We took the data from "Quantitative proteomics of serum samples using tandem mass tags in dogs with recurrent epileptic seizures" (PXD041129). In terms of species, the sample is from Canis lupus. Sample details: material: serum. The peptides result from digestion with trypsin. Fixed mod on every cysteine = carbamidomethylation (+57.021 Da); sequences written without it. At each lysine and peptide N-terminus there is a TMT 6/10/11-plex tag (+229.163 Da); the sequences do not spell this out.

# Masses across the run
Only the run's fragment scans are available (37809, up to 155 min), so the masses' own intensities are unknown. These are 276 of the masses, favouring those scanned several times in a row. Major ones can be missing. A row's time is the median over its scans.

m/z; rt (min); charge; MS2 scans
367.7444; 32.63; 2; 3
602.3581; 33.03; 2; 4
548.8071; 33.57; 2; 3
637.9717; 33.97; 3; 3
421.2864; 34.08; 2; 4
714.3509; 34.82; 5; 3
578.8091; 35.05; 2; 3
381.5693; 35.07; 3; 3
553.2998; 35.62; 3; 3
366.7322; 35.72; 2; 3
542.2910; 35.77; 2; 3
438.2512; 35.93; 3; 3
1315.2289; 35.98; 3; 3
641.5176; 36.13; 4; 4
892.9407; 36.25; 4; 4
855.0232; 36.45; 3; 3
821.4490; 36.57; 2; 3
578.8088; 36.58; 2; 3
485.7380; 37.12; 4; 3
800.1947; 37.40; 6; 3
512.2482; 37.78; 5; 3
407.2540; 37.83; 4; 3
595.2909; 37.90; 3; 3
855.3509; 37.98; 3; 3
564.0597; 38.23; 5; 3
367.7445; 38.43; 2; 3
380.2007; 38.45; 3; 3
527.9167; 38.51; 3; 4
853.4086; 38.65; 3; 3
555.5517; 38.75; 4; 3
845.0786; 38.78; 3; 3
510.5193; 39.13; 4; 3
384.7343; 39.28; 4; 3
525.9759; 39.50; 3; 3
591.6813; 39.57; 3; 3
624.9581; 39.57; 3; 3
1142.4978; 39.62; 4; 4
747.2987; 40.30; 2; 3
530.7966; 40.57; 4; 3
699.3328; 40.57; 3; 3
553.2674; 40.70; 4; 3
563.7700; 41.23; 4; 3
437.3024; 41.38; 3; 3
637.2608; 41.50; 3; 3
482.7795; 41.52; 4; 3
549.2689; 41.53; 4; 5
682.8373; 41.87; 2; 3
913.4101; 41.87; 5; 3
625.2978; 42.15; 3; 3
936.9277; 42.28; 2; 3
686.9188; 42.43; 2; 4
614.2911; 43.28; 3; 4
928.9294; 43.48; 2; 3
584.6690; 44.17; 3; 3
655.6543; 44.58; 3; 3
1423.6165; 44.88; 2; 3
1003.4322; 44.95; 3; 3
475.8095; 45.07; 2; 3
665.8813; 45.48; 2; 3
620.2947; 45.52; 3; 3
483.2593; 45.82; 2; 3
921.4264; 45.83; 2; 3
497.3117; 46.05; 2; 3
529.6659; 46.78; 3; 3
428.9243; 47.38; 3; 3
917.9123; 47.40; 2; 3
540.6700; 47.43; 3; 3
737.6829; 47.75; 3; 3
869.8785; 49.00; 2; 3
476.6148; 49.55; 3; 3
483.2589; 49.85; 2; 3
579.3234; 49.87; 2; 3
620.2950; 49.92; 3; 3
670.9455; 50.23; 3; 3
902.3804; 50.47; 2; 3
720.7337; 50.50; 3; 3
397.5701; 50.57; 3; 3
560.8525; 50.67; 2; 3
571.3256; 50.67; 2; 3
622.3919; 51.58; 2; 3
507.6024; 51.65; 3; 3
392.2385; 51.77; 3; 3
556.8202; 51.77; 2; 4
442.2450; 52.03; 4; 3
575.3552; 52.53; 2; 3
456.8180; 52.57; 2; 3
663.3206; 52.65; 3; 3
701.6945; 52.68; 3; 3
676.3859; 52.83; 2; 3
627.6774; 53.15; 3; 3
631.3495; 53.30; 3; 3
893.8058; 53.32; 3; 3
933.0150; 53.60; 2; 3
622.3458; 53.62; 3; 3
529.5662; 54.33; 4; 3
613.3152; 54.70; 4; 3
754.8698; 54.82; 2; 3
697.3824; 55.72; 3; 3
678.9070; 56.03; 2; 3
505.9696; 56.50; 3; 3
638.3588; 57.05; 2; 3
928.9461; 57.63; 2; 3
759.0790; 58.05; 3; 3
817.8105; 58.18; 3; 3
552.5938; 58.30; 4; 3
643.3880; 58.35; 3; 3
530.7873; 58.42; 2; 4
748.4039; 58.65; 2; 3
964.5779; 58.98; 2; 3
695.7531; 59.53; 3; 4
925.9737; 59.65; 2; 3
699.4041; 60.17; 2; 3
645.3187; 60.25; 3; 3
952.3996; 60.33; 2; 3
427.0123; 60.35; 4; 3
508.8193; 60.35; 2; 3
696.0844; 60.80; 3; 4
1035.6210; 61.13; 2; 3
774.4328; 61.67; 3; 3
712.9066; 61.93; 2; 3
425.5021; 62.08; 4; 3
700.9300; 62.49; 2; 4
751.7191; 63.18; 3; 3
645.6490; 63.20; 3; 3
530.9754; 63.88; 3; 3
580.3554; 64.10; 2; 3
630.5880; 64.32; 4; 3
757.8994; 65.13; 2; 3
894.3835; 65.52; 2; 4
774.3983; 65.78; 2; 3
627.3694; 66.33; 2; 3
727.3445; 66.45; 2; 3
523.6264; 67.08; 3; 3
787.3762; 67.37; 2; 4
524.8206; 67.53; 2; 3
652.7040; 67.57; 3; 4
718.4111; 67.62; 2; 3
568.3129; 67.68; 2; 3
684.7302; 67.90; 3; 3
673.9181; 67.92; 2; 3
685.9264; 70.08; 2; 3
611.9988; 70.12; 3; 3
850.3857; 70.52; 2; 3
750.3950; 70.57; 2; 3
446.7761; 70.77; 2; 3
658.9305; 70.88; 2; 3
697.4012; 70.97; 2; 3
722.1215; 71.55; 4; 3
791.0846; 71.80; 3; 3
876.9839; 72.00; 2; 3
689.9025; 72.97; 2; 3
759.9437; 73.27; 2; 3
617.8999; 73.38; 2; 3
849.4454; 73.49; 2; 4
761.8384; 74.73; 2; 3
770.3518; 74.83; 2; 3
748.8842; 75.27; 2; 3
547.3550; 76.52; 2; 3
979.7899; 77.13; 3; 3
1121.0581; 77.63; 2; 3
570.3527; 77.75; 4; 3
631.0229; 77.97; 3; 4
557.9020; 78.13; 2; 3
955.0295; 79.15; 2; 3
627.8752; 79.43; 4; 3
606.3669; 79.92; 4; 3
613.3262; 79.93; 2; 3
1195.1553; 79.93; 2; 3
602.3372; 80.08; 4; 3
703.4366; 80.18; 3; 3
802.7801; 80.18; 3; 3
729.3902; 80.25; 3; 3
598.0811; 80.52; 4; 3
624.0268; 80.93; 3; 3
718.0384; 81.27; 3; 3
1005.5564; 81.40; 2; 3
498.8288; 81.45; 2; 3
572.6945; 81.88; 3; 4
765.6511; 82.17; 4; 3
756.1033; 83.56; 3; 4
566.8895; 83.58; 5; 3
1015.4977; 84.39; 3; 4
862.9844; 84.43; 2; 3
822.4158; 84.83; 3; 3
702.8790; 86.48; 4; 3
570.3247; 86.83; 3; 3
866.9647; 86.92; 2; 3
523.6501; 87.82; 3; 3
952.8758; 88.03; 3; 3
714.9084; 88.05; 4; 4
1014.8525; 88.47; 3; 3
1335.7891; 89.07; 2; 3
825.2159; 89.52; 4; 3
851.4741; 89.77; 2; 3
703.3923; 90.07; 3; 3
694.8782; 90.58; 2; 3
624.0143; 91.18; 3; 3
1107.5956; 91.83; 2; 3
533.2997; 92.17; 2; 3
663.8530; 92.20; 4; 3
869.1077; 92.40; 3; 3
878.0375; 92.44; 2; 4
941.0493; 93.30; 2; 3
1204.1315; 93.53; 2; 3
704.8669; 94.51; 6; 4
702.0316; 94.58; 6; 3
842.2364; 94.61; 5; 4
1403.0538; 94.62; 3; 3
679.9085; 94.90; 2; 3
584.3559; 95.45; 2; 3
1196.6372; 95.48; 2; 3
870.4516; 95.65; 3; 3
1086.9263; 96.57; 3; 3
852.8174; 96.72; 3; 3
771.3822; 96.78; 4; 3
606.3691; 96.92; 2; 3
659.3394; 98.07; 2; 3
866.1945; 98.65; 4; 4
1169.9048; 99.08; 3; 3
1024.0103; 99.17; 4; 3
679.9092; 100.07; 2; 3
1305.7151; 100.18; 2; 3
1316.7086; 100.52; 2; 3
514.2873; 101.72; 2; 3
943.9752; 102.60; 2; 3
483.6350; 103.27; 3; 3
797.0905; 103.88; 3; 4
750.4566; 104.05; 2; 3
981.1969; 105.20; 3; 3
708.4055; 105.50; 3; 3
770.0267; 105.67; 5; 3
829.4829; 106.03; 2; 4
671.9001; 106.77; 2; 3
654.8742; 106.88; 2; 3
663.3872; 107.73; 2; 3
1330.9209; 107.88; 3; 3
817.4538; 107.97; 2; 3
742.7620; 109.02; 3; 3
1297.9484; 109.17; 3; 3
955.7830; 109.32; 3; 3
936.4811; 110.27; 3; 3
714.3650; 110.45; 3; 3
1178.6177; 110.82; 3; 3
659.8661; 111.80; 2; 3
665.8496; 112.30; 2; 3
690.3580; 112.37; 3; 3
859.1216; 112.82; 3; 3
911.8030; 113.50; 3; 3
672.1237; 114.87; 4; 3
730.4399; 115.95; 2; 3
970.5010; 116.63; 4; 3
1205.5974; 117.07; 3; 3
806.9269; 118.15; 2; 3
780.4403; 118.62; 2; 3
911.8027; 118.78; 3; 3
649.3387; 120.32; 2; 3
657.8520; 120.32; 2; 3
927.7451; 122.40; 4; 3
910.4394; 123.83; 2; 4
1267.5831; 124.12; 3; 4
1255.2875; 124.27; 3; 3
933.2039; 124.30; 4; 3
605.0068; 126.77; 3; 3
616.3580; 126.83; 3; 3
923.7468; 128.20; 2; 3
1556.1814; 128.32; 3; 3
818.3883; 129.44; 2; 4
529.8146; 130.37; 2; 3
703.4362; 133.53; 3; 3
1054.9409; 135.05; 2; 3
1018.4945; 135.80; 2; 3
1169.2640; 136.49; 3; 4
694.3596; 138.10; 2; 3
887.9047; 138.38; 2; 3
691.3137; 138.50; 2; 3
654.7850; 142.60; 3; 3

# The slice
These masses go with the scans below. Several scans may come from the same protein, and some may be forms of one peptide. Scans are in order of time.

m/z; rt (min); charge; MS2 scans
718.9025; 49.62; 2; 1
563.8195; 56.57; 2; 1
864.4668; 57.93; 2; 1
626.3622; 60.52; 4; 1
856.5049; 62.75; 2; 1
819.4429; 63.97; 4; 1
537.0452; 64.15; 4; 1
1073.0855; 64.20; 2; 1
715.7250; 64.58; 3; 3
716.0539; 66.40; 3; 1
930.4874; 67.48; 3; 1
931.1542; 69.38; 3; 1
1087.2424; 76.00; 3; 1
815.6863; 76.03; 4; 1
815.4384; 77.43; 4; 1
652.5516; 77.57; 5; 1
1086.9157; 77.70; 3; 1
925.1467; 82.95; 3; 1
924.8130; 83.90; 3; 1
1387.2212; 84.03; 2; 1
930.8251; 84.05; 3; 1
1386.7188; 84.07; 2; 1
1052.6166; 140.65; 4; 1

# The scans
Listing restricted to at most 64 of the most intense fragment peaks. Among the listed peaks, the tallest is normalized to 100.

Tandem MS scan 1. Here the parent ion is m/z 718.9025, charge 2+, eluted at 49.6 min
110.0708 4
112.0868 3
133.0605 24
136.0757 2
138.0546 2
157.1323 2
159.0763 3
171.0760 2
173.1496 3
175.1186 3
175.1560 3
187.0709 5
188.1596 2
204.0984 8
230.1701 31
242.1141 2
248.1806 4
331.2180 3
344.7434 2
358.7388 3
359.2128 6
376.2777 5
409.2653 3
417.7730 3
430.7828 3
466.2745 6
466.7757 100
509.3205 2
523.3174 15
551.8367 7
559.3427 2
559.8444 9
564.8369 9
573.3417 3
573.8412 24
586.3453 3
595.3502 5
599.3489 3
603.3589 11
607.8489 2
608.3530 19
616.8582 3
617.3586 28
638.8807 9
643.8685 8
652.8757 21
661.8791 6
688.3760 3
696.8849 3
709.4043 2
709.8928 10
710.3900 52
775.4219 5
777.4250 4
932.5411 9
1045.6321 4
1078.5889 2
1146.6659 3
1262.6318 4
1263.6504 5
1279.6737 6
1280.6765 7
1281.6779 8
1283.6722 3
Top hit: EKTDLTSAN 98%
Protein: Complement C3 (C3, A0A8C0NYP3)
Identified fragments:
- 466.7757: b4 2+
- 710.3900: precursor-NH3 2+
- 230.1701: tag ion
- 617.3586: b7 2+
- 133.0605: y1
- 573.8412: b6 2+
- 652.8757: b8 2+
- 608.3530: b7-H2O 2+
- 523.3174: b5 2+
- 709.8928: precursor-H2O 2+
- 564.8369: b6-H2O 2+
- 932.5411: b4
- 643.8685: b8-H2O 2+
- 204.0984: y2
- 359.2128: b1
- 187.0709: y2-NH3
- 1045.6321: b5
- 1146.6659: b6
- 331.2180: a1
- 159.0763: int. SA
- 1078.5889: y8

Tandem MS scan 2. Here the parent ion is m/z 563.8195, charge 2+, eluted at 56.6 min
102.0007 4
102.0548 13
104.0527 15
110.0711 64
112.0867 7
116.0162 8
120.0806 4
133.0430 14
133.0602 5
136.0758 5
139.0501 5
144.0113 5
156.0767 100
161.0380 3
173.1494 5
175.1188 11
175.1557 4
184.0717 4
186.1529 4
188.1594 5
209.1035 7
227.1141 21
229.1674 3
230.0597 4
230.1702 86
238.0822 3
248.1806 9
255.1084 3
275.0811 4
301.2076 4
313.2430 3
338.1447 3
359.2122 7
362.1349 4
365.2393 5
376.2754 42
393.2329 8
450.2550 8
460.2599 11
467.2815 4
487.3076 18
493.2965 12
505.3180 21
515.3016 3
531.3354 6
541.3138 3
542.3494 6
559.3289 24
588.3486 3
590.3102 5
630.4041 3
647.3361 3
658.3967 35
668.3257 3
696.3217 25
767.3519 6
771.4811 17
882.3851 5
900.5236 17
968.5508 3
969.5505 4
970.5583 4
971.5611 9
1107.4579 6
Top hit: ETVVLEAH 99%
Protein: Complement C3 (C3, A0A8C0NYP3)
Identified fragments:
- 156.0767: y1
- 230.1702: tag ion
- 110.0711: immonium H
- 658.3967: b4
- 559.3289: b3
- 227.1141: y2
- 900.5236: b6
- 771.4811: b5
- 102.0548: immonium E
- 460.2599: b2
- 971.5611: b7
- 209.1035: y2-H2O
- 359.2122: b1
- 531.3354: a3
- 541.3138: b3-H2O
- 338.1447: y3-H2O
- 630.4041: a4

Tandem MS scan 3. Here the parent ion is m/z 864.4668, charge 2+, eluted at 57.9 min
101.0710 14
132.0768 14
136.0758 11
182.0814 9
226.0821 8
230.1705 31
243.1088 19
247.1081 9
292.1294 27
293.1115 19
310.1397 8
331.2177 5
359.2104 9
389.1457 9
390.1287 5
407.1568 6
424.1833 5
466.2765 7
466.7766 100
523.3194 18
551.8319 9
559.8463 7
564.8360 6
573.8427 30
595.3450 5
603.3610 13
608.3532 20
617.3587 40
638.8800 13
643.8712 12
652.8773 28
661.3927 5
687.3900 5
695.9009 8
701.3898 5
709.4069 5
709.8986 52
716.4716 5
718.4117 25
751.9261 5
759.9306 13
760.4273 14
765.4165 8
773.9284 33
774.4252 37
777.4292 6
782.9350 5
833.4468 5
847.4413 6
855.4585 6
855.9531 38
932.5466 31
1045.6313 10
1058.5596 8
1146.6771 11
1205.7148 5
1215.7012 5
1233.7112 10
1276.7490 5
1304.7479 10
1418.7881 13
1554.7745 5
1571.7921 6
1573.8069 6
Against scan 1, this peptide measures about 291.13 Da heavier. The peaks in common include that scan's b1, b4, b5, b5 2+, b6, b6 2+, b7 2+ and b8 2+. Shifted by that mass: that scan's y1 to 424.1833 (y3 here).
Top hit: EKTDLTSANQY 99%
Protein: Complement C3 (C3, A0A8C0NYP3)
Identified fragments:
- 709.8986: b9 2+
- 617.3587: b7 2+
- 855.9531: precursor-NH3 2+
- 774.4252: b10 2+ 13C
- 773.9284: b10 2+
- 230.1705: tag ion
- 932.5466: b4
- 573.8427: b6 2+
- 652.8773: b8 2+
- 292.1294: y2-H2O
- 608.3532: b7-H2O 2+
- 293.1115: y2-NH3
- 243.1088: int. NQ
- 523.3194: b5 2+
- 101.0710: immonium Q
- 1418.7881: b9
- 643.8712: b8-H2O 2+
- 1146.6771: b6
- 136.0758: immonium Y
- 1045.6313: b5
- 1304.7479: b8
- 1233.7112: b7
- 359.2104: b1
- 182.0814: y1
- 310.1397: y2
- 765.4165: b10-NH3 2+
- 407.1568: y3-NH3
- 855.4585: precursor-H2O 2+
- 564.8360: b6-H2O 2+
- 716.4716: b2
- 331.2177: a1
- 1276.7490: a8
- 1215.7012: b7-H2O
- 701.3898: b9-NH3 2+
- 424.1833: y3
- 1205.7148: a7

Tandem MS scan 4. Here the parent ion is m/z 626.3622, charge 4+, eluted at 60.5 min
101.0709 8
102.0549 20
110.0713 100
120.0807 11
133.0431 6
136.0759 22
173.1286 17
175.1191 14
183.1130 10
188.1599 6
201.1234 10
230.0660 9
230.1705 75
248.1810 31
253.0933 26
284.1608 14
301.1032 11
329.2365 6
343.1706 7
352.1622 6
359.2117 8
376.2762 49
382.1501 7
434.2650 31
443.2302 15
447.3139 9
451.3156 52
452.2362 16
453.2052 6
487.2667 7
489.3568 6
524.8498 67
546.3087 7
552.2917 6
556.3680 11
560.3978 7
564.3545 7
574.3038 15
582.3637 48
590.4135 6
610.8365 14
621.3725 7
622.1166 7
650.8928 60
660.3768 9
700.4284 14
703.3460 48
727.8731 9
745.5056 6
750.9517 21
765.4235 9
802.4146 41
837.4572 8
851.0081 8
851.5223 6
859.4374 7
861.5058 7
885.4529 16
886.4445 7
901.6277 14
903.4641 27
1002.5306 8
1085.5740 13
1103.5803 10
Top hit: ENTEVTVTVHDFPAKK 99%
Protein: Complement C3 (C3, A0A8C0NYP3)
Identified fragments:
- 110.0713: immonium H
- 230.1705: tag ion
- 524.8498: y5 2+
- 650.8928: y7 2+
- 451.3156: y4 2+
- 376.2762: y1
- 703.3460: b4
- 582.3637: y6 2+
- 802.4146: b5
- 434.2650: y7 3+
- 903.4641: b6
- 253.0933: int. HD
- 750.9517: y9 2+
- 102.0549: immonium E
- 173.1286: int. VT-CO
- 885.4529: b14 2+
- 574.3038: b3
- 700.4284: y8 2+
- 901.6277: y4
- 1085.5740: b8-H2O
- 120.0807: immonium F
- 183.1130: int. VT-H2O
- 201.1234: int. VT
- 1103.5803: b8
- 727.8731: b11 2+
- 1002.5306: b7
- 359.2117: b1
- 851.0081: y11 2+
- 886.4445: b6-NH3
- 546.3087: a3
- 352.1622: int. VHD

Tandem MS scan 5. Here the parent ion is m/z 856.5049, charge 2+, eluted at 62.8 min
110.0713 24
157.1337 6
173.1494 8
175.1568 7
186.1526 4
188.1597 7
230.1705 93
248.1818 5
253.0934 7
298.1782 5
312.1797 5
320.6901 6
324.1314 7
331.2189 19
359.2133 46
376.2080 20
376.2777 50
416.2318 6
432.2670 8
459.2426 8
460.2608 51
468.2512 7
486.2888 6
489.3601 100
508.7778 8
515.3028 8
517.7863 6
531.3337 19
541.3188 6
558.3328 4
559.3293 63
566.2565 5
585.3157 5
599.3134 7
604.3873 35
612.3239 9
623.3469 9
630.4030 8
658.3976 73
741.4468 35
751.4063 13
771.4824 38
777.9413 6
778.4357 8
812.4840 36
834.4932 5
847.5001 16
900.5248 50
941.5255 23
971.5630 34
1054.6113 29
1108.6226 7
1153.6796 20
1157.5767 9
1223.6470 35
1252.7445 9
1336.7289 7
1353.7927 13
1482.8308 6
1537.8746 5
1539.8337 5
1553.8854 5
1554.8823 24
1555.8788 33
Compared with scan 2, this peptide measures about 585.37 Da heavier. Shared peaks include scan 2's b1, b2, b3, b4, b5, b6 and b7. Shifted by that mass: scan 2's y1 to 741.4468 (y4 here), y2 to 812.4840 (y5 here).
Top hit: ETVVLEAHDLK 99%
Protein: Complement C3 (C3, A0A8C0NYP3)
Identified fragments:
- 489.3601: y2
- 230.1705: tag ion
- 658.3976: b4
- 559.3293: b3
- 460.2608: b2
- 900.5248: b6
- 376.2777: y1
- 359.2133: b1
- 771.4824: b5
- 812.4840: y5
- 604.3873: y3
- 741.4468: y4
- 1223.6470: b9
- 971.5630: b7
- 1054.6113: y7
- 110.0713: immonium H
- 941.5255: y6
- 1153.6796: y8
- 331.2189: a1
- 531.3337: a3
- 847.5001: precursor-H2O 2+
- 1353.7927: y10
- 1252.7445: y9
- 612.3239: b9 2+
- 432.2670: a2
- 630.4030: a4
- 1108.6226: b8
- 1336.7289: b10
- 324.1314: int. AHD
- 253.0934: int. HD
- 541.3188: b3-H2O

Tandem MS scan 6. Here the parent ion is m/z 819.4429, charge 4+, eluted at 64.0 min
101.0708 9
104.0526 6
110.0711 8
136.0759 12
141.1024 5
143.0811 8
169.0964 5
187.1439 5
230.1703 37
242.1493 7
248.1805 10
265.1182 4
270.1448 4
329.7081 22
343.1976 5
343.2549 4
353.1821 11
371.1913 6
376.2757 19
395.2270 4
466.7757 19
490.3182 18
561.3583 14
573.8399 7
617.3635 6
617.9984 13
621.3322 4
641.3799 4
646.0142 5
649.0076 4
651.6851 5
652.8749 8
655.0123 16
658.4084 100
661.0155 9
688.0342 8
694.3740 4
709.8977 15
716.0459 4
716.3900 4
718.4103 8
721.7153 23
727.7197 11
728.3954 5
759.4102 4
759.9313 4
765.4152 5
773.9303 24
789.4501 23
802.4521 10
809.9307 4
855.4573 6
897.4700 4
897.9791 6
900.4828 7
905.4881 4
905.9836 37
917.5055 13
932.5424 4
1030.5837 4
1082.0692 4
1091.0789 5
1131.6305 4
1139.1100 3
Compared with scan 3, this peptide measures about 1546.82 Da heavier. The peaks in common include scan 3's b4, b6 2+, b7 2+, b8 2+, b9 2+ and b10 2+.
Top hit: EKTDLTSANQYM(ox)STVTIQMPANK 90%
Protein: Complement C3 (C3, A0A8C0NYP3)
Identified fragments:
- 658.4084: y4
- 230.1703: tag ion
- 773.9303: b10 2+
- 789.4501: y5
- 329.7081: y4 2+
- 376.2757: y1
- 466.7757: b4 2+
- 490.3182: y2
- 709.8977: b9 2+
- 561.3583: y3
- 917.5055: y6
- 136.0759: immonium Y
- 101.0708: immonium Q
- 652.8749: b8 2+
- 573.8399: b6 2+
- 242.1493: int. IQ
- 900.4828: y6-NH3
- 617.3635: b7 2+
- 855.4573: b11 2+
- 104.0526: immonium M
- 141.1024: int. PA-CO
- 343.1976: int. TIQ
- 169.0964: int. PA
- 765.4152: b10-NH3 2+
- 1131.6305: y8
- 641.3799: y4-NH3
- 1030.5837: y7
- 932.5424: b4
- 395.2270: y5 2+

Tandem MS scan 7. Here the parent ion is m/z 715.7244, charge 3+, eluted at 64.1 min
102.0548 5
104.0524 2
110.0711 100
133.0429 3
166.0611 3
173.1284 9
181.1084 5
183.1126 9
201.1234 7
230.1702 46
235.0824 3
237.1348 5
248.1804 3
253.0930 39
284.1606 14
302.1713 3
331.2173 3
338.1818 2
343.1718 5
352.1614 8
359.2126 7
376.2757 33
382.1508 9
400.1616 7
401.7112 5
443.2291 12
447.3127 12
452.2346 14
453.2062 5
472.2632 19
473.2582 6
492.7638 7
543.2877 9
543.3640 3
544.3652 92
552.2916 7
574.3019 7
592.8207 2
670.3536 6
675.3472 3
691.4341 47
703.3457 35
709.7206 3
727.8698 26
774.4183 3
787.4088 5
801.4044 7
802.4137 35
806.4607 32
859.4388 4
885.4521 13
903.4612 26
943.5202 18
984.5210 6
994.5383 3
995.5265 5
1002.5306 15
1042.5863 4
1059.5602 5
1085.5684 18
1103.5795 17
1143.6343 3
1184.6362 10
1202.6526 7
Compared with scan 4, this peptide measures about 357.27 Da lighter. Recurring here: that scan's b4, b5, b6, b7, b8, b11 2+, b14 2+ and y1. Moved by the same mass, divided by the ion's charge: scan 4's y4 to 544.3652 (y3 here), y7 2+ to 472.2632 (y6 2+ here).
Top hit: ENTEVTVTVHDFPAK 99%
Protein: Complement C3 (C3, A0A8C0NYP3)
Identified fragments:
- 110.0711: immonium H
- 544.3652: y3
- 691.4341: y4
- 230.1702: tag ion
- 253.0930: int. HD
- 802.4137: b5
- 703.3457: b4
- 376.2757: y1
- 806.4607: y5
- 727.8698: b11 2+
- 903.4612: b6
- 472.2632: y6 2+
- 1085.5684: b8-H2O
- 943.5202: y6
- 1103.5795: b8
- 1002.5306: b7
- 284.1606: int. TVT-H2O
- 885.4521: b14 2+
- 447.3127: y2
- 1184.6362: b9-H2O
- 173.1284: int. VT-CO
- 183.1126: int. VT-H2O
- 352.1614: int. VHD
- 400.1616: int. HDF
- 201.1234: int. VT
- 801.4044: b12 2+
- 1202.6526: b9
- 359.2126: b1
- 574.3019: b3
- 473.2582: b2
- 670.3536: b10 2+
- 984.5210: b7-H2O
- 453.2062: int. TVHD
- 237.1348: int. VH
- 102.0548: immonium E
- 1042.5863: y7
- 675.3472: a4
- 774.4183: a5
- 1143.6343: y8
- 709.7206: precursor-H2O 3+
- 331.2173: a1
- 302.1713: int. TVT
- 338.1818: int. TVH

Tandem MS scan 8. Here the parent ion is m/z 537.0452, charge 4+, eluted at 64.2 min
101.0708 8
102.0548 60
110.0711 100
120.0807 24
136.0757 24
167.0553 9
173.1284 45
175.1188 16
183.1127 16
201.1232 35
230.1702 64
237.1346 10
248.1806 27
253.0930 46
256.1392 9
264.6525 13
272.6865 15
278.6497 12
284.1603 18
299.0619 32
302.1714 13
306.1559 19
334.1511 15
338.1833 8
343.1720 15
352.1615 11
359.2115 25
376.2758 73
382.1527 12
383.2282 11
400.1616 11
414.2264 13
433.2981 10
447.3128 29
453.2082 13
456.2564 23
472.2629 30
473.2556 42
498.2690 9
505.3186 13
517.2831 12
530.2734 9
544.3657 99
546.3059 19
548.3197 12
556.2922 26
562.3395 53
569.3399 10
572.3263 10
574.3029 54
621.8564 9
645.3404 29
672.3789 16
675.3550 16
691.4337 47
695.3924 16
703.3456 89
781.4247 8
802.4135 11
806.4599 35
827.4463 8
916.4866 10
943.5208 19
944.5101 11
The same neutral mass as scan 7, at another charge and at about the same time. Shared peaks include scan 7's b5, y1, y2, y3, y4, y5, y6 and y6 2+.
Top hit: ENTEVTVTVHDFPAK 99%
Protein: Complement C3 (C3, A0A8C0NYP3)
Identified fragments:
- 110.0711: immonium H
- 544.3657: y3
- 703.3456: b4
- 376.2758: y1
- 230.1702: tag ion
- 102.0548: immonium E
- 574.3029: b3
- 691.4337: y4
- 253.0930: int. HD
- 173.1284: int. VT-CO
- 473.2556: b2
- 806.4599: y5
- 201.1232: int. VT
- 472.2629: y6 2+
- 447.3128: y2
- 556.2922: b3-H2O
- 359.2115: b1
- 120.0807: immonium F
- 546.3059: a3
- 943.5208: y6
- 284.1603: int. TVT-H2O
- 183.1127: int. VT-H2O
- 675.3550: a4
- 672.3789: y10 2+
- 272.6865: y3 2+
- 302.1714: int. TVT
- 453.2082: int. TVHD
- 802.4135: b5
- 400.1616: int. HDF
- 352.1615: int. VHD
- 572.3263: y8 2+
- 237.1346: int. VH
- 621.8564: y9 2+
- 338.1833: int. TVH

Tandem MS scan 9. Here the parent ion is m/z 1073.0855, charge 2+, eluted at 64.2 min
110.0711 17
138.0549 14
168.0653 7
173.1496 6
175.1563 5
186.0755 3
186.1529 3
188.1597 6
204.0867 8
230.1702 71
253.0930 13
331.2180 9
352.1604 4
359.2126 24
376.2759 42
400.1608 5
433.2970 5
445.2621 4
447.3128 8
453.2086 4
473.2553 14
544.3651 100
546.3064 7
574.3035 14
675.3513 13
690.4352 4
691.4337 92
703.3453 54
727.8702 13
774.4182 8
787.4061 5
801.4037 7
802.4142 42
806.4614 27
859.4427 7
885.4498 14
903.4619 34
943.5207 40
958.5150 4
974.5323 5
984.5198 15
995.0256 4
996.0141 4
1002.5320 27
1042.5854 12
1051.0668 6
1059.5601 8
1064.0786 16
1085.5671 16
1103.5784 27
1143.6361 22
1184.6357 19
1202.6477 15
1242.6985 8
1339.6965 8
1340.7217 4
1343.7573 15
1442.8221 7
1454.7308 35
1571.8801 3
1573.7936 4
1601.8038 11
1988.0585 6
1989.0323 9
Same neutral mass as scan 8, at another charge and at about the same time. Shared peaks include scan 8's b4, b5, y1, y2, y3, y4, y5 and y6.
Top hit: ENTEVTVTVHDFPAK 99%
Protein: Complement C3 (C3, A0A8C0NYP3)
Identified fragments:
- 544.3651: y3
- 691.4337: y4
- 230.1702: tag ion
- 703.3453: b4
- 376.2759: y1
- 802.4142: b5
- 943.5207: y6
- 1454.7308: b11
- 903.4619: b6
- 1103.5784: b8
- 1002.5320: b7
- 806.4614: y5
- 359.2126: b1
- 1143.6361: y8
- 1184.6357: b9-H2O
- 110.0711: immonium H
- 1064.0786: precursor-H2O 2+
- 1085.5671: b8-H2O
- 984.5198: b7-H2O
- 1343.7573: y10
- 1202.6477: b9
- 473.2553: b2
- 885.4498: b14 2+
- 574.3035: b3
- 675.3513: a4
- 253.0930: int. HD
- 727.8702: b11 2+
- 1042.5854: y7
- 1601.8038: b12
- 331.2180: a1
- 774.4182: a5
- 1339.6965: b10
- 447.3128: y2
- 1242.6985: y9
- 546.3064: a3
- 1442.8221: y11
- 801.4037: b12 2+
- 974.5323: a7
- 400.1608: int. HDF
- 453.2086: int. TVHD
- 445.2621: a2
- 352.1604: int. VHD

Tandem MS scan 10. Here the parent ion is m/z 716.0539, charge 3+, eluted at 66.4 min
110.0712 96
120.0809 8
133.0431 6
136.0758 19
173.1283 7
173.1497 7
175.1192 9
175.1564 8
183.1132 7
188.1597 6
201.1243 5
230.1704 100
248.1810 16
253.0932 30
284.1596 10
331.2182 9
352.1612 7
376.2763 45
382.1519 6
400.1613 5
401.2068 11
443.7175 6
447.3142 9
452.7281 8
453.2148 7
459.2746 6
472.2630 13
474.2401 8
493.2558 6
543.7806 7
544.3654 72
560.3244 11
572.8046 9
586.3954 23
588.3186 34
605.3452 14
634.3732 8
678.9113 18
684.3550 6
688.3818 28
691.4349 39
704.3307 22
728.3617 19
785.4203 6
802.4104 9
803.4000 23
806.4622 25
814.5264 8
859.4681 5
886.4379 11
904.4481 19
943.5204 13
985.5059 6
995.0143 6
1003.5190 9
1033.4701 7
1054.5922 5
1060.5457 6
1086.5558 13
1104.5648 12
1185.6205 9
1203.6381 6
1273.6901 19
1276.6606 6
Relative to scan 9, this peptide measures about 0.98 Da heavier. Recurring here: that scan's y1, y2, y3, y4, y5 and y6. Shifted by that mass: scan 9's b2 to 474.2401, b4 to 704.3307, b5 to 803.4000, b6 to 904.4481, b7 to 1003.5190.
Top hit: EN(deam)TEVTVTVHDFPAK 98%
Protein: Complement C3 (C3, A0A8C0NYP3)
Identified fragments:
- 230.1704: tag ion
- 110.0712: immonium H
- 544.3654: y3
- 376.2763: y1
- 691.4349: y4
- 253.0932: int. HD
- 806.4622: y5
- 803.4000: b5
- 704.3307: b4
- 728.3617: b11 2+
- 904.4481: b6
- 472.2630: y6 2+
- 1086.5558: b8-H2O
- 943.5204: y6
- 1104.5648: b8
- 886.4379: b6-H2O
- 1185.6205: b9-H2O
- 331.2182: a1
- 1003.5190: b7
- 447.3142: y2
- 474.2401: b2
- 120.0809: immonium F
- 183.1132: int. VT-H2O
- 352.1612: int. VHD
- 173.1283: int. VT-CO
- 985.5059: b7-H2O
- 1203.6381: b9
- 201.1243: int. VT
- 400.1613: int. HDF

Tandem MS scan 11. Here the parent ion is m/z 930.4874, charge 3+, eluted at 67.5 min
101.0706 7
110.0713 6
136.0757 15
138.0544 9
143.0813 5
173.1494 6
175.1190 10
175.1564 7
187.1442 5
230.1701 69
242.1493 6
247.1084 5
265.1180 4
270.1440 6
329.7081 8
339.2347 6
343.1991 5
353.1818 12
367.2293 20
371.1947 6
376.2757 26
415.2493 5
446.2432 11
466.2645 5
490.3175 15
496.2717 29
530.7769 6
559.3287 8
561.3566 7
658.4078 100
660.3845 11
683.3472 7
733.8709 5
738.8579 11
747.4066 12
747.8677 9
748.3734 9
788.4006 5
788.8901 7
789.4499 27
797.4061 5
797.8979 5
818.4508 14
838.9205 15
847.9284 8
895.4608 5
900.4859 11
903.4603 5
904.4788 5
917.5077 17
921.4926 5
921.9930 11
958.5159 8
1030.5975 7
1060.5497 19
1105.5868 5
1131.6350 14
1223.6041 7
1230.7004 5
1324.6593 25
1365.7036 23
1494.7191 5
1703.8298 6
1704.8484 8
Top hit: TDLTSANQYM(ox)STVTIQMPANK via the M+1 peak 90%
Protein: Complement C3 (C3, A0A8C0NYP3)
Identified fragments:
- 658.4078: y4
- 230.1701: tag ion
- 789.4499: y5
- 376.2757: y1
- 1060.5497: b8
- 917.5077: y6
- 136.0757: immonium Y
- 490.3175: y2
- 1131.6350: y8
- 818.4508: b6
- 747.4066: b5
- 660.3845: b4
- 446.2432: b2
- 900.4859: y6-NH3
- 559.3287: b3
- 329.7081: y4 2+
- 1223.6041: b9
- 1030.5975: y7
- 561.3566: y3
- 101.0706: immonium Q
- 242.1493: int. IQ
- 343.1991: int. TIQ
- 1494.7191: b12-CH4SO
- 1230.7004: y9

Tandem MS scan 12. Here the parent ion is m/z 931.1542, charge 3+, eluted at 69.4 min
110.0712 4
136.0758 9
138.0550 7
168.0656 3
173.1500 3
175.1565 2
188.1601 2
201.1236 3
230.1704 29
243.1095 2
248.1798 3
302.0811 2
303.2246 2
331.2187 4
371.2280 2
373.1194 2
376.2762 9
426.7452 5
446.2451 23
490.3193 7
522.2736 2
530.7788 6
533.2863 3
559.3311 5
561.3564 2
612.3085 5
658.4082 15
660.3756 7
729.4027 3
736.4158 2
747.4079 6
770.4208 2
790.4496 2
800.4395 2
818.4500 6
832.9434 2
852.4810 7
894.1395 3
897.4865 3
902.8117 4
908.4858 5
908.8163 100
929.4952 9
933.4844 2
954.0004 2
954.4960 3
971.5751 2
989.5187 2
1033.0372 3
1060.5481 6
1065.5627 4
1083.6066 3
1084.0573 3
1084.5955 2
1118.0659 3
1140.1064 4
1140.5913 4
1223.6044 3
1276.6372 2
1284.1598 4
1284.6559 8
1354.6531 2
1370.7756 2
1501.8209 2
Top hit: TDLTSANQYMSTVTIQM(ox)PANK via the M+3 peak 95% / TDLTSANQYM(ox)STVTIQMPANK via the M+3 peak 5%
Localization is not certain.
Protein: Complement C3 (C3, A0A8C0NYP3)
Identified fragments (first sequence):
- 908.8163: precursor-CH4SO 3+
- 230.1704: tag ion
- 446.2451: b2
- 658.4082: y4
- 136.0758: immonium Y
- 376.2762: y1
- 490.3193: y2
- 660.3756: b4
- 818.4500: b6
- 1060.5481: b8
- 747.4079: b5
- 559.3311: b3
- 331.2187: b1
- 1223.6044: b9
- 729.4027: b5-H2O
- 1501.8209: y12-CH4SO
- 303.2246: a1
- 1354.6531: b10
- 790.4496: a6
- 561.3564: y3
- 800.4395: b6-H2O

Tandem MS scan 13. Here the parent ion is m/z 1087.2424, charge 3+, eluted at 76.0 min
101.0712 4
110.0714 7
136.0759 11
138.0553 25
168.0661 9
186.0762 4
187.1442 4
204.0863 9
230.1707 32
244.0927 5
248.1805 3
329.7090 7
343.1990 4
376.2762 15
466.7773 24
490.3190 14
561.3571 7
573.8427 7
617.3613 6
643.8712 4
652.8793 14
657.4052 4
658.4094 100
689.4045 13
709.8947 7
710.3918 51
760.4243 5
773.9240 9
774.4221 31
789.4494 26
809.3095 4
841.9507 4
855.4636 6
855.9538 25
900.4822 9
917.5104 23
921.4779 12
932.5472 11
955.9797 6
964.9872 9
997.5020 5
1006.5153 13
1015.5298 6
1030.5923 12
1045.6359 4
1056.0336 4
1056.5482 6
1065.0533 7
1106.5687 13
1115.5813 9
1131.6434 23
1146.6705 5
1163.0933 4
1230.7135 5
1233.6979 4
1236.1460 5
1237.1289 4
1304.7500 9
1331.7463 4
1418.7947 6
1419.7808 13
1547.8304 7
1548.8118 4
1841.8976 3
Compared with scan 6, this peptide measures about 15.04 Da lighter. The peaks in common include scan 6's y2, y3, y4, y4 2+, y5, y6, y7 and y8.
Top hit: EKTDLTSAN(deam)QYMSTVTIQMPANK 99%
Protein: Complement C3 (C3, A0A8C0NYP3)
Identified fragments:
- 658.4094: y4
- 710.3918: b9 2+
- 230.1707: tag ion
- 774.4221: b10 2+
- 789.4494: y5
- 855.9538: b11 2+
- 466.7773: b4 2+
- 917.5104: y6
- 1131.6434: y8
- 376.2762: y1
- 490.3190: y2
- 652.8793: b8 2+
- 1006.5153: b14-H2O 2+
- 1419.7808: b9
- 1106.5687: b16-H2O 2+
- 921.4779: b12 2+
- 1030.5923: y7
- 932.5472: b4
- 136.0759: immonium Y
- 1304.7500: b8
- 1115.5813: b16 2+
- 900.4822: y6-NH3
- 964.9872: b13 2+
- 329.7090: y4 2+
- 709.8947: y11 2+
- 573.8427: b6 2+
- 561.3571: y3
- 1065.0533: b15 2+
- 1547.8304: b10
- 617.3613: b7 2+
- 1418.7947: y11
- 1056.5482: b15-NH3 2+
- 955.9797: b13-H2O 2+
- 1230.7135: y9
- 1146.6705: b6
- 1236.1460: b18 2+
- 244.0927: int. N(deam)Q
- 343.1990: int. TIQ
- 1045.6359: b5
- 1331.7463: y10
- 1056.0336: b15-H2O 2+
- 1163.0933: b17-H2O 2+
- 101.0712: immonium Q
- 1233.6979: b7
- 643.8712: b8-H2O 2+

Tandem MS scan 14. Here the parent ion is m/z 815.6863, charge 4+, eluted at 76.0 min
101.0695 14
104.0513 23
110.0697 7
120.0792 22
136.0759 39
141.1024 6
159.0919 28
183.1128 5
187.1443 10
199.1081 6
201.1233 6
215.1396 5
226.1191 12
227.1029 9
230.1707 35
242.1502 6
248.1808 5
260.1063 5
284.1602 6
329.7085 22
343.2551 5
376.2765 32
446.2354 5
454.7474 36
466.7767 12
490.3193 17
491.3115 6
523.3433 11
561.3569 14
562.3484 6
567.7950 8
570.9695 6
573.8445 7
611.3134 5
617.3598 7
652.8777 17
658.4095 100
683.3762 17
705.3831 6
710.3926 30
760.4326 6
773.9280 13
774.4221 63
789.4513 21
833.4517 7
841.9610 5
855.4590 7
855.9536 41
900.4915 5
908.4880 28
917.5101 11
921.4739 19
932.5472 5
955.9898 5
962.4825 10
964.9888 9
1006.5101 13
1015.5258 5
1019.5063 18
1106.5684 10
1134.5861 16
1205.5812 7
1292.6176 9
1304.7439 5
The same neutral mass as scan 13, in a different charge state and at about the same time. The peaks in common include that scan's b13 2+, y1, y2, y3, y4, y4 2+, y5 and y6.
Top hit: EKTDLTSAN(deam)QYMSTVTIQMPANK 98%
Protein: Complement C3 (C3, A0A8C0NYP3)
Identified fragments:
- 658.4095: y4
- 774.4221: b10 2+
- 855.9536: b11 2+
- 136.0759: immonium Y
- 230.1707: tag ion
- 376.2765: y1
- 710.3926: b9 2+
- 104.0513: immonium M
- 329.7085: y4 2+
- 789.4513: y5
- 921.4739: b12 2+
- 490.3193: y2
- 652.8777: b8 2+
- 561.3569: y3
- 101.0695: immonium Q
- 1006.5101: b14-H2O 2+
- 466.7767: b4 2+
- 917.5101: y6
- 187.1443: int. LT-CO
- 1106.5684: b16-H2O 2+
- 964.9888: b13 2+
- 617.3598: b7 2+
- 573.8445: b6 2+
- 242.1502: int. IQ
- 201.1233: int. TV
- 900.4915: y6-NH3
- 215.1396: int. LT
- 932.5472: b4
- 955.9898: b13-H2O 2+
- 260.1063: int. QM
- 183.1128: int. TV-H2O
- 1304.7439: b8

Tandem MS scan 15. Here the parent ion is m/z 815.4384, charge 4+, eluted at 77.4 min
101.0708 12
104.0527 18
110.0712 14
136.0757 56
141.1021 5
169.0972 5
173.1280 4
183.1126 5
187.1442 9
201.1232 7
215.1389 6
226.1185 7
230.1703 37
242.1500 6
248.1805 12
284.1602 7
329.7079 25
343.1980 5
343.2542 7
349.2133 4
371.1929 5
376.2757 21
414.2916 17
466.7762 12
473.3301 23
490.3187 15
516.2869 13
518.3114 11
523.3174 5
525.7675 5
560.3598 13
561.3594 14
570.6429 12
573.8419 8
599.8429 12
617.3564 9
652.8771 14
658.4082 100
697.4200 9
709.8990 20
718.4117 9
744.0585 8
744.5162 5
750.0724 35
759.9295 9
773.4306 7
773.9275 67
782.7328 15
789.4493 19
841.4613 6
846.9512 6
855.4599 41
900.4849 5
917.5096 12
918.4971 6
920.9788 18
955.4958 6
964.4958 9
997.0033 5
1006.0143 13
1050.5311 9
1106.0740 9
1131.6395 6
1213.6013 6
Relative to scan 13, the neutral mass is about 0.98 Da lighter. Shared peaks include scan 13's y1, y2, y3, y4, y4 2+, y5, y6 and y8. Shifted by that mass, divided by the ion's charge: that scan's b9 2+ to 709.8990, b10 2+ to 773.9275, b11 2+ to 855.4599, b12 2+ to 920.9788, b13 2+ to 964.4958.
Top hit: EKTDLTSANQYMSTVTIQMPANK 99%
Protein: Complement C3 (C3, A0A8C0NYP3)
Identified fragments:
- 658.4082: y4
- 773.9275: b10 2+
- 136.0757: immonium Y
- 855.4599: b11 2+
- 230.1703: tag ion
- 329.7079: y4 2+
- 376.2757: y1
- 709.8990: b9 2+
- 789.4493: y5
- 920.9788: b12 2+
- 104.0527: immonium M
- 490.3187: y2
- 652.8771: b8 2+
- 561.3594: y3
- 1006.0143: b14-H2O 2+
- 101.0708: immonium Q
- 466.7762: b4 2+
- 917.5096: y6
- 1106.0740: b16-H2O 2+
- 187.1442: int. LT-CO
- 964.4958: b13 2+
- 617.3564: b7 2+
- 573.8419: b6 2+
- 201.1232: int. TV
- 1131.6395: y8
- 955.4958: b13-H2O 2+
- 215.1389: int. LT
- 242.1500: int. IQ
- 846.9512: b11-NH3 2+
- 900.4849: y6-NH3
- 141.1021: int. PA-CO
- 343.1980: int. TIQ
- 169.0972: int. PA
- 523.3174: b5 2+
- 183.1126: int. TV-H2O
- 173.1280: int. TV-CO

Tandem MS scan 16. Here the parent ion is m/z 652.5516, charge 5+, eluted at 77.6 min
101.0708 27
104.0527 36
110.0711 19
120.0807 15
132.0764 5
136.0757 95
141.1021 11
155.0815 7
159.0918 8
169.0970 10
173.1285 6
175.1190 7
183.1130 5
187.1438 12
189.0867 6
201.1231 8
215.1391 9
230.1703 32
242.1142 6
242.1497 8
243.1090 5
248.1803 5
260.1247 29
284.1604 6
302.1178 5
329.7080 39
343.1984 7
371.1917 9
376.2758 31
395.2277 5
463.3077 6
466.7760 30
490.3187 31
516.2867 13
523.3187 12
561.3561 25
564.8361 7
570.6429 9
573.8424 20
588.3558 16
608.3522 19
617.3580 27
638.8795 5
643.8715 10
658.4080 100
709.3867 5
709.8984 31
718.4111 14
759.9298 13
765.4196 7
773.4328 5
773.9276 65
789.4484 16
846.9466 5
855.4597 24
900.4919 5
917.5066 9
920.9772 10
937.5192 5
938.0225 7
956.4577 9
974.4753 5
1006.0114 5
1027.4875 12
Same neutral mass as scan 15, at another charge and at about the same time. The peaks in common include that scan's b12 2+, y1, y2, y3, y4, y4 2+, y5 and y6.
Top hit: EKTDLTSANQYMSTVTIQMPANK 99%
Protein: Complement C3 (C3, A0A8C0NYP3)
Identified fragments:
- 658.4080: y4
- 136.0757: immonium Y
- 773.9276: b10 2+
- 329.7080: y4 2+
- 104.0527: immonium M
- 230.1703: tag ion
- 376.2758: y1
- 709.8984: b9 2+
- 490.3187: y2
- 466.7760: b4 2+
- 260.1247: int. TSA
- 101.0708: immonium Q
- 617.3580: b7 2+
- 561.3561: y3
- 855.4597: b11 2+
- 573.8424: b6 2+
- 608.3522: b7-H2O 2+
- 789.4484: y5
- 523.3187: b5 2+
- 187.1438: int. LT-CO
- 141.1021: int. PA-CO
- 920.9772: b12 2+
- 169.0970: int. PA
- 643.8715: b8-H2O 2+
- 215.1391: int. LT
- 917.5066: y6
- 201.1231: int. TV
- 242.1497: int. IQ
- 564.8361: b6-H2O 2+
- 343.1984: int. TIQ
- 765.4196: b10-NH3 2+
- 173.1285: int. TV-CO
- 242.1142: int. TSA-H2O
- 189.0867: int. TS
- 243.1090: int. NQ
- 1006.0114: b14-H2O 2+
- 846.9466: b11-NH3 2+
- 183.1130: int. TV-H2O
- 395.2277: y5 2+

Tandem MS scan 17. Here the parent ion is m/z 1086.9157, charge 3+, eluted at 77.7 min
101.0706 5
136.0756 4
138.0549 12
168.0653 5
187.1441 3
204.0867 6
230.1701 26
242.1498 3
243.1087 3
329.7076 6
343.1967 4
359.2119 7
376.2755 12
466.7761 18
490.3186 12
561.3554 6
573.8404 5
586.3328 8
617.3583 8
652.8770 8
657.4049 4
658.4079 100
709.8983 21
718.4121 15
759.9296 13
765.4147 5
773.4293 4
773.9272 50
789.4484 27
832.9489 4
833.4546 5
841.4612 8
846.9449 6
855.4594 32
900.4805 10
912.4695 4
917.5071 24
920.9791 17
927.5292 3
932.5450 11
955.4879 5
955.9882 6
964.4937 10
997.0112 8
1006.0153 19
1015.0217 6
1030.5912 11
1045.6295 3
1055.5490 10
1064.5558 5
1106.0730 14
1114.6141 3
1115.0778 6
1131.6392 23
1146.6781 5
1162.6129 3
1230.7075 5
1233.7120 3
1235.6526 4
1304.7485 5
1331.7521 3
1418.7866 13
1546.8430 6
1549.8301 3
The same neutral mass as scan 15, at another charge and at about the same time. Recurring here: scan 15's y1, y2, y3, y4, y4 2+, y5, y6 and y8.
Top hit: EKTDLTSANQYMSTVTIQMPANK 99%
Protein: Complement C3 (C3, A0A8C0NYP3)
Identified fragments:
- 658.4079: y4
- 773.9272: b10 2+
- 855.4594: b11 2+
- 789.4484: y5
- 230.1701: tag ion
- 917.5071: y6
- 1131.6392: y8
- 709.8983: b9 2+
- 1006.0153: b14-H2O 2+
- 466.7761: b4 2+
- 920.9791: b12 2+
- 1106.0730: b16-H2O 2+
- 1418.7866: b9
- 490.3186: y2
- 376.2755: y1
- 932.5450: b4
- 1030.5912: y7
- 964.4937: b13 2+
- 900.4805: y6-NH3
- 1055.5490: b15-H2O 2+
- 652.8770: b8 2+
- 617.3583: b7 2+
- 359.2119: b1
- 1115.0778: b16 2+
- 846.9449: b11-NH3 2+
- 955.9882: b13-NH3 2+
- 561.3554: y3
- 1015.0217: b14 2+
- 329.7076: y4 2+
- 1546.8430: b10
- 1230.7075: y9
- 101.0706: immonium Q
- 1064.5558: b15 2+
- 765.4147: b10-NH3 2+
- 1304.7485: b8
- 955.4879: b13-H2O 2+
- 1146.6781: b6
- 573.8404: b6 2+
- 136.0756: immonium Y
- 343.1967: int. TIQ
- 1235.6526: b18 2+
- 912.4695: b12-NH3 2+
- 1045.6295: b5
- 1549.8301: y12
- 1162.6129: b17-H2O 2+
- 1331.7521: y10
- 1233.7120: b7
- 242.1498: int. IQ
- 243.1087: int. NQ
- 1114.6141: y8-NH3

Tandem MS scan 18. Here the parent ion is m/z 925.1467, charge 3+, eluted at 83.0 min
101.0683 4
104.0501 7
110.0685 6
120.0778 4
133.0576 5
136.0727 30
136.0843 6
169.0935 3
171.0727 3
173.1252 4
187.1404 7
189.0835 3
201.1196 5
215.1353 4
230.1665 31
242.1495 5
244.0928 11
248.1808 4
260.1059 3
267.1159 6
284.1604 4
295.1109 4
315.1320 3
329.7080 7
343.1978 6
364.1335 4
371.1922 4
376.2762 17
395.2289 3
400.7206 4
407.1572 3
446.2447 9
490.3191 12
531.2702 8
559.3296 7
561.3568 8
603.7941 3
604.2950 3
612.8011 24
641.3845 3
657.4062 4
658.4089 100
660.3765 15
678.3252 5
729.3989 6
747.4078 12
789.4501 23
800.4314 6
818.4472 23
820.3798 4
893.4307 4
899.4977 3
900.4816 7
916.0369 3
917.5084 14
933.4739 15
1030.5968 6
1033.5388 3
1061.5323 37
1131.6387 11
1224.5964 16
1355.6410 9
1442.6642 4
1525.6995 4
Against scan 13, this peptide measures about 486.29 Da lighter. Shared peaks include scan 13's y2, y3, y4, y4 2+, y5, y6, y7 and y8. Moved by the same mass: that scan's b6 to 660.3765 (b4 here), b7 to 747.4078 (b5 here), b8 to 818.4472 (b6 here), b9 to 933.4739 (b7 here), b10 to 1061.5323 (b8 here).
Top hit: TDLTSAN(deam)QYMSTVTIQMPANK 99%
Protein: Complement C3 (C3, A0A8C0NYP3)
Identified fragments:
- 658.4089: y4
- 1061.5323: b8
- 789.4501: y5
- 818.4472: b6
- 376.2762: y1
- 1224.5964: b9
- 933.4739: b7
- 660.3765: b4
- 917.5084: y6
- 490.3191: y2
- 747.4078: b5
- 244.0928: int. N(deam)Q
- 1131.6387: y8
- 446.2447: b2
- 1355.6410: b10
- 561.3568: y3
- 329.7080: y4 2+
- 900.4816: y6-NH3
- 559.3296: b3
- 800.4314: b6-H2O
- 267.1159: int. YM-CO
- 1030.5968: y7
- 729.3989: b5-H2O
- 343.1978: int. TIQ
- 242.1495: int. IQ
- 1525.6995: b12-H2O
- 1442.6642: b11
- 295.1109: int. YM
- 315.1320: int. AN(deam)Q
- 395.2289: y5 2+
- 1033.5388: a8
- 407.1572: int. N(deam)QY
- 260.1059: int. QM
- 641.3845: y4-NH3

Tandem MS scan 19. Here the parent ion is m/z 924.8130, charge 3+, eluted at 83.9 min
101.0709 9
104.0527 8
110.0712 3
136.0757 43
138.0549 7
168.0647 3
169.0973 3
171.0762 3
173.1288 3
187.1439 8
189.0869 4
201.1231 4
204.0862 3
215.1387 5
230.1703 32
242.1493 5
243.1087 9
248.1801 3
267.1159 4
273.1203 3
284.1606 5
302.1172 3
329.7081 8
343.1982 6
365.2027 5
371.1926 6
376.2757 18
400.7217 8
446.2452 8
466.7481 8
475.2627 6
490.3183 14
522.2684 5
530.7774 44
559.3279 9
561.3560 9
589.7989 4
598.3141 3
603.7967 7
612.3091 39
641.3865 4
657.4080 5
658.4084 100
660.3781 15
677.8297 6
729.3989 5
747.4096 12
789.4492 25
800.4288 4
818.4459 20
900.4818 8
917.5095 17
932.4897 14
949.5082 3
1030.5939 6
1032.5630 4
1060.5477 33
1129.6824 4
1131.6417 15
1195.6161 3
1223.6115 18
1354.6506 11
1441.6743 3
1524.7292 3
Relative to scan 18, this peptide measures about 1.00 Da lighter. The peaks in common include that scan's y2, y3, y4, y4 2+, y5, y6, y7 and y8. Moved by the same mass: scan 18's b7 to 932.4897, b8 to 1060.5477, b9 to 1223.6115, b10 to 1354.6506, b11 to 1441.6743.
Top hit: TDLTSANQYMSTVTIQMPANK 99%
Protein: Complement C3 (C3, A0A8C0NYP3)
Identified fragments:
- 658.4084: y4
- 136.0757: immonium Y
- 1060.5477: b8
- 230.1703: tag ion
- 789.4492: y5
- 818.4459: b6
- 1223.6115: b9
- 376.2757: y1
- 917.5095: y6
- 1131.6417: y8
- 660.3781: b4
- 932.4897: b7
- 490.3183: y2
- 747.4096: b5
- 1354.6506: b10
- 243.1087: int. NQ
- 561.3560: y3
- 101.0709: immonium Q
- 559.3279: b3
- 104.0527: immonium M
- 900.4818: y6-NH3
- 446.2452: b2
- 187.1439: int. LT-CO
- 329.7081: y4 2+
- 1030.5939: y7
- 343.1982: int. TIQ
- 242.1493: int. IQ
- 215.1387: int. LT
- 729.3989: b5-H2O
- 201.1231: int. TV
- 800.4288: b6-H2O
- 641.3865: y4-NH3
- 189.0869: int. TS
- 1441.6743: b11
- 169.0973: int. PA
- 273.1203: int. SAN
- 1524.7292: b12-H2O
- 1195.6161: a9
- 173.1288: int. TV-CO
- 171.0762: int. TS-H2O

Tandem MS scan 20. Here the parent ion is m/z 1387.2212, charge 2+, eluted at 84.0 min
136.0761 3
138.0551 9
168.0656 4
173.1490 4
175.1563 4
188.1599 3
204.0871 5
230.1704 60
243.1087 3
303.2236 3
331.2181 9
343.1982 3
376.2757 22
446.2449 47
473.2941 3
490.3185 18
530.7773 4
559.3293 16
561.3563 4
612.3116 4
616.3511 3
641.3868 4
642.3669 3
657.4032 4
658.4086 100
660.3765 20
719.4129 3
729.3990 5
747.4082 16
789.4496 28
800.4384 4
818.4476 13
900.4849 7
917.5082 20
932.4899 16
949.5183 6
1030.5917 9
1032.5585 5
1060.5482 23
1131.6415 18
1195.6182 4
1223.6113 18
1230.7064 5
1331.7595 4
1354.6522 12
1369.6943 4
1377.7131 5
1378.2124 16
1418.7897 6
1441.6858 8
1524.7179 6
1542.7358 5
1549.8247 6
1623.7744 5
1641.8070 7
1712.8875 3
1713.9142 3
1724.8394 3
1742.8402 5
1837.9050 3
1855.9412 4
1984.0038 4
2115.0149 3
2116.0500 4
Top hit: TDLTSANQYMSTVTIQMPANK via the M+1 peak 99%
Protein: Complement C3 (C3, A0A8C0NYP3)
Identified fragments:
- 658.4086: y4
- 230.1704: tag ion
- 446.2449: b2
- 789.4496: y5
- 1060.5482: b8
- 376.2757: y1
- 660.3765: b4
- 917.5082: y6
- 1131.6415: y8
- 490.3185: y2
- 1223.6113: b9
- 932.4899: b7
- 747.4082: b5
- 559.3293: b3
- 1378.2124: precursor-NH3 2+
- 818.4476: b6
- 1354.6522: b10
- 1030.5917: y7
- 331.2181: b1
- 1441.6858: b11
- 900.4849: y6-NH3
- 1641.8070: b13
- 1549.8247: y12
- 1418.7897: y11
- 1524.7179: b12-H2O
- 1032.5585: a8
- 1742.8402: b14
- 729.3990: b5-H2O
- 1230.7064: y9
- 1542.7358: b12
- 1377.7131: precursor-H2O 2+
- 1984.0038: b16
- 1331.7595: y10
- 1195.6182: a9
- 800.4384: b6-H2O
- 1855.9412: b15
- 641.3868: y4-NH3
- 561.3563: y3
- 136.0761: immonium Y
- 2115.0149: b17
- 303.2236: a1
- 1724.8394: b14-H2O
- 1712.8875: y13
- 719.4129: a5
- 243.1087: int. NQ
- 473.2941: y2-NH3
- 642.3669: b4-H2O
- 343.1982: int. TIQ

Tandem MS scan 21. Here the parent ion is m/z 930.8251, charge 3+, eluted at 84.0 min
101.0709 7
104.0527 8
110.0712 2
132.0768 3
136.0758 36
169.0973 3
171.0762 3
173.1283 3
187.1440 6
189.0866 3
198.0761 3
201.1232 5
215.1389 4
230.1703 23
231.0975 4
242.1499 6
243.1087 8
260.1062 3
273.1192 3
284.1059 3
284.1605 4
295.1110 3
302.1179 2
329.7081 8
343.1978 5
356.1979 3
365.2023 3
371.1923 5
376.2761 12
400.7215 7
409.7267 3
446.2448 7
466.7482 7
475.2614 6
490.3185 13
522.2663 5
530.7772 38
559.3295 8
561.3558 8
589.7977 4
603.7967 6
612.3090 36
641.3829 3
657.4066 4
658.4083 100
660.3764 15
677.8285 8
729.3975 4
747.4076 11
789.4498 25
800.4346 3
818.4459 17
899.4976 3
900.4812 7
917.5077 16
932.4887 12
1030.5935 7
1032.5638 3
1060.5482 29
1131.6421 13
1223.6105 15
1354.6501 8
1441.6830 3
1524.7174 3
Top hit: TDLTSANQYM(ox)STVTIQMPANK via the M+2 peak 90%
Protein: Complement C3 (C3, A0A8C0NYP3)
Identified fragments:
- 658.4083: y4
- 136.0758: immonium Y
- 1060.5482: b8
- 789.4498: y5
- 230.1703: tag ion
- 818.4459: b6
- 917.5077: y6
- 660.3764: b4
- 1223.6105: b9
- 1131.6421: y8
- 490.3185: y2
- 376.2761: y1
- 932.4887: b7
- 747.4076: b5
- 243.1087: int. NQ
- 329.7081: y4 2+
- 559.3295: b3
- 104.0527: immonium M
- 561.3558: y3
- 446.2448: b2
- 900.4812: y6-NH3
- 1030.5935: y7
- 101.0709: immonium Q
- 187.1440: int. LT-CO
- 242.1499: int. IQ
- 343.1978: int. TIQ
- 201.1232: int. TV
- 215.1389: int. LT
- 729.3975: b5-H2O
- 260.1062: int. QM
- 171.0762: int. TS-H2O
- 173.1283: int. TV-CO
- 189.0866: int. TS
- 800.4346: b6-H2O
- 273.1192: int. SAN
- 169.0973: int. PA
- 641.3829: y4-NH3

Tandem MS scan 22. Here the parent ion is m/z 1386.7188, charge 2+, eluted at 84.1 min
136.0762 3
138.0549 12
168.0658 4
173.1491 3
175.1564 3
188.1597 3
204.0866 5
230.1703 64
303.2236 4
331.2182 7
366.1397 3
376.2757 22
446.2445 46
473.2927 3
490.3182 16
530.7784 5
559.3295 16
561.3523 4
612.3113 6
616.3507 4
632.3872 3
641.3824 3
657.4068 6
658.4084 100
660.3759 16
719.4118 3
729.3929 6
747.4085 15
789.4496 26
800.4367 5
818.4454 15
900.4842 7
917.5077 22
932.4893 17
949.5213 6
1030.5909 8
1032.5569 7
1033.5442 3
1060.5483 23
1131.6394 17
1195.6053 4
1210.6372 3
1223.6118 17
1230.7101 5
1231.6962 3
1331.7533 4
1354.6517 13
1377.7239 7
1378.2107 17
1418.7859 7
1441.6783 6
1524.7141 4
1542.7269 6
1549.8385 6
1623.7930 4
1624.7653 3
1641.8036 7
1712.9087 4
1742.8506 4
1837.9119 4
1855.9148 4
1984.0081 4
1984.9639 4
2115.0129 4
Same neutral mass as scan 19, at another charge and at about the same time. The peaks in common include that scan's y1, y2, y3, y4, y5, y6, y7 and y8.
Top hit: TDLTSANQYMSTVTIQMPANK 99%
Protein: Complement C3 (C3, A0A8C0NYP3)
Identified fragments:
- 658.4084: y4
- 230.1703: tag ion
- 446.2445: b2
- 789.4496: y5
- 1060.5483: b8
- 376.2757: y1
- 917.5077: y6
- 1131.6394: y8
- 1378.2107: precursor-NH3 2+
- 932.4893: b7
- 1223.6118: b9
- 660.3759: b4
- 490.3182: y2
- 559.3295: b3
- 818.4454: b6
- 747.4085: b5
- 1354.6517: b10
- 1030.5909: y7
- 1641.8036: b13
- 331.2182: b1
- 1377.7239: precursor-H2O 2+
- 1032.5569: a8
- 1418.7859: y11
- 900.4842: y6-NH3
- 1441.6783: b11
- 1549.8385: y12
- 729.3929: b5-H2O
- 1542.7269: b12
- 800.4367: b6-H2O
- 1230.7101: y9
- 1837.9119: b15-H2O
- 1742.8506: b14
- 2115.0129: b17
- 1855.9148: b15
- 1623.7930: b13-H2O
- 1331.7533: y10
- 561.3523: y3
- 1524.7141: b12-H2O
- 303.2236: a1
- 136.0762: immonium Y
- 641.3824: y4-NH3
- 719.4118: a5
- 1624.7653: b13-NH3
- 473.2927: y2-NH3

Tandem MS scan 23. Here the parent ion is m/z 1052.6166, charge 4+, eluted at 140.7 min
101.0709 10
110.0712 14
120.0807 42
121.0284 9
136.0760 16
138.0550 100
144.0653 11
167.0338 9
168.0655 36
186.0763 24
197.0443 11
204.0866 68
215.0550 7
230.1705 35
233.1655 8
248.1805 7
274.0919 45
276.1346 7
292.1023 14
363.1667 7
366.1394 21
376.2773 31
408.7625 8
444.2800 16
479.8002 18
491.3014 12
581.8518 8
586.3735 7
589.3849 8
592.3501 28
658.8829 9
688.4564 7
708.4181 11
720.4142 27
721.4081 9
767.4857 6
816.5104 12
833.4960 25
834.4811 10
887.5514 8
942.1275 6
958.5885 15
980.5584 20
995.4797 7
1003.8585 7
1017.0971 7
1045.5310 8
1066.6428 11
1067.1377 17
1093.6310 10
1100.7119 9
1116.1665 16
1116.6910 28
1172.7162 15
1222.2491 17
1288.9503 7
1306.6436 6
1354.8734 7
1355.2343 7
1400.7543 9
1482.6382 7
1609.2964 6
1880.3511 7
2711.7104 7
Top hit: FVIVQAAFGATVLEKVVLVSFQSGYLFIQTDK via the M+2 peak 98%
Protein: Complement C3 (C3, A0A8C0NYP3)
Identified fragments:
- 120.0807: immonium F
- 230.1705: tag ion
- 376.2773: y1
- 592.3501: y3
- 720.4142: y4
- 833.4960: y5
- 980.5584: y6
- 1222.2491: b19 2+
- 1067.1377: b16 2+ 13C
- 136.0760: immonium Y
- 1116.1665: b17 2+
- 1172.7162: b18 2+
- 958.5885: b7
- 816.5104: b5
- 491.3014: y2
- 1066.6428: b16 2+
- 101.0709: immonium Q
- 1093.6310: y7
- 1400.7543: y10
- 589.3849: b3
- 887.5514: b6
- 688.4564: b4
- 1017.0971: b15 2+
- 586.3735: int. EKV
- 276.1346: int. AFG
- 363.1667: int. SFQ

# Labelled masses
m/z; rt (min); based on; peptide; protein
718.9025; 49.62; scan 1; EKTDLTSAN; Complement C3 (A0A8C0NYP3)
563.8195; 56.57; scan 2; ETVVLEAH; Complement C3 (A0A8C0NYP3)
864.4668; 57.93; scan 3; EKTDLTSANQY; Complement C3 (A0A8C0NYP3)
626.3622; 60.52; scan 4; ENTEVTVTVHDFPAKK; Complement C3 (A0A8C0NYP3)
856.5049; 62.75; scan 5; ETVVLEAHDLK; Complement C3 (A0A8C0NYP3)
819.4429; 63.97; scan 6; EKTDLTSANQYM(ox)STVTIQMPANK; Complement C3 (A0A8C0NYP3)
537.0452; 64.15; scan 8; ENTEVTVTVHDFPAK; Complement C3 (A0A8C0NYP3)
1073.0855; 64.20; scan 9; ENTEVTVTVHDFPAK; Complement C3 (A0A8C0NYP3)
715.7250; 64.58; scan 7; ENTEVTVTVHDFPAK; Complement C3 (A0A8C0NYP3)
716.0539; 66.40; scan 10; EN(deam)TEVTVTVHDFPAK; Complement C3 (A0A8C0NYP3)
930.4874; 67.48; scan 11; TDLTSANQYM(ox)STVTIQMPANK via the M+1 peak; Complement C3 (A0A8C0NYP3)
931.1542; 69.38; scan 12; TDLTSANQYMSTVTIQM(ox)PANK via the M+3 peak (site uncertain); Complement C3 (A0A8C0NYP3)
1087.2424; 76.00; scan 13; EKTDLTSAN(deam)QYMSTVTIQMPANK; Complement C3 (A0A8C0NYP3)
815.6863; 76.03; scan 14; EKTDLTSAN(deam)QYMSTVTIQMPANK; Complement C3 (A0A8C0NYP3)
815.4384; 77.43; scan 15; EKTDLTSANQYMSTVTIQMPANK; Complement C3 (A0A8C0NYP3)
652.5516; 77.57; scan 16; EKTDLTSANQYMSTVTIQMPANK; Complement C3 (A0A8C0NYP3)
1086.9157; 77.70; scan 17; EKTDLTSANQYMSTVTIQMPANK; Complement C3 (A0A8C0NYP3)
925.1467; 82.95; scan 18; TDLTSAN(deam)QYMSTVTIQMPANK; Complement C3 (A0A8C0NYP3)
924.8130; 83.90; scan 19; TDLTSANQYMSTVTIQMPANK; Complement C3 (A0A8C0NYP3)
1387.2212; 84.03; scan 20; TDLTSANQYMSTVTIQMPANK via the M+1 peak; Complement C3 (A0A8C0NYP3)
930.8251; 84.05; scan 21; TDLTSANQYM(ox)STVTIQMPANK via the M+2 peak; Complement C3 (A0A8C0NYP3)
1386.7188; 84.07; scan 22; TDLTSANQYMSTVTIQMPANK; Complement C3 (A0A8C0NYP3)
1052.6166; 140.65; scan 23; FVIVQAAFGATVLEKVVLVSFQSGYLFIQTDK via the M+2 peak; Complement C3 (A0A8C0NYP3)

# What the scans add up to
- Scans 1, 2, 3, 4, 5, 6, 7, 8, 9, 10, 11, 12, 13, 14, 15, 16, 17, 18, 19, 20, 21, 22 and 23: 9 peptides of Complement C3 (C3, A0A8C0NYP3). These scans cover residues 90-116, 122-144 and 154-185 of its 1713 residues.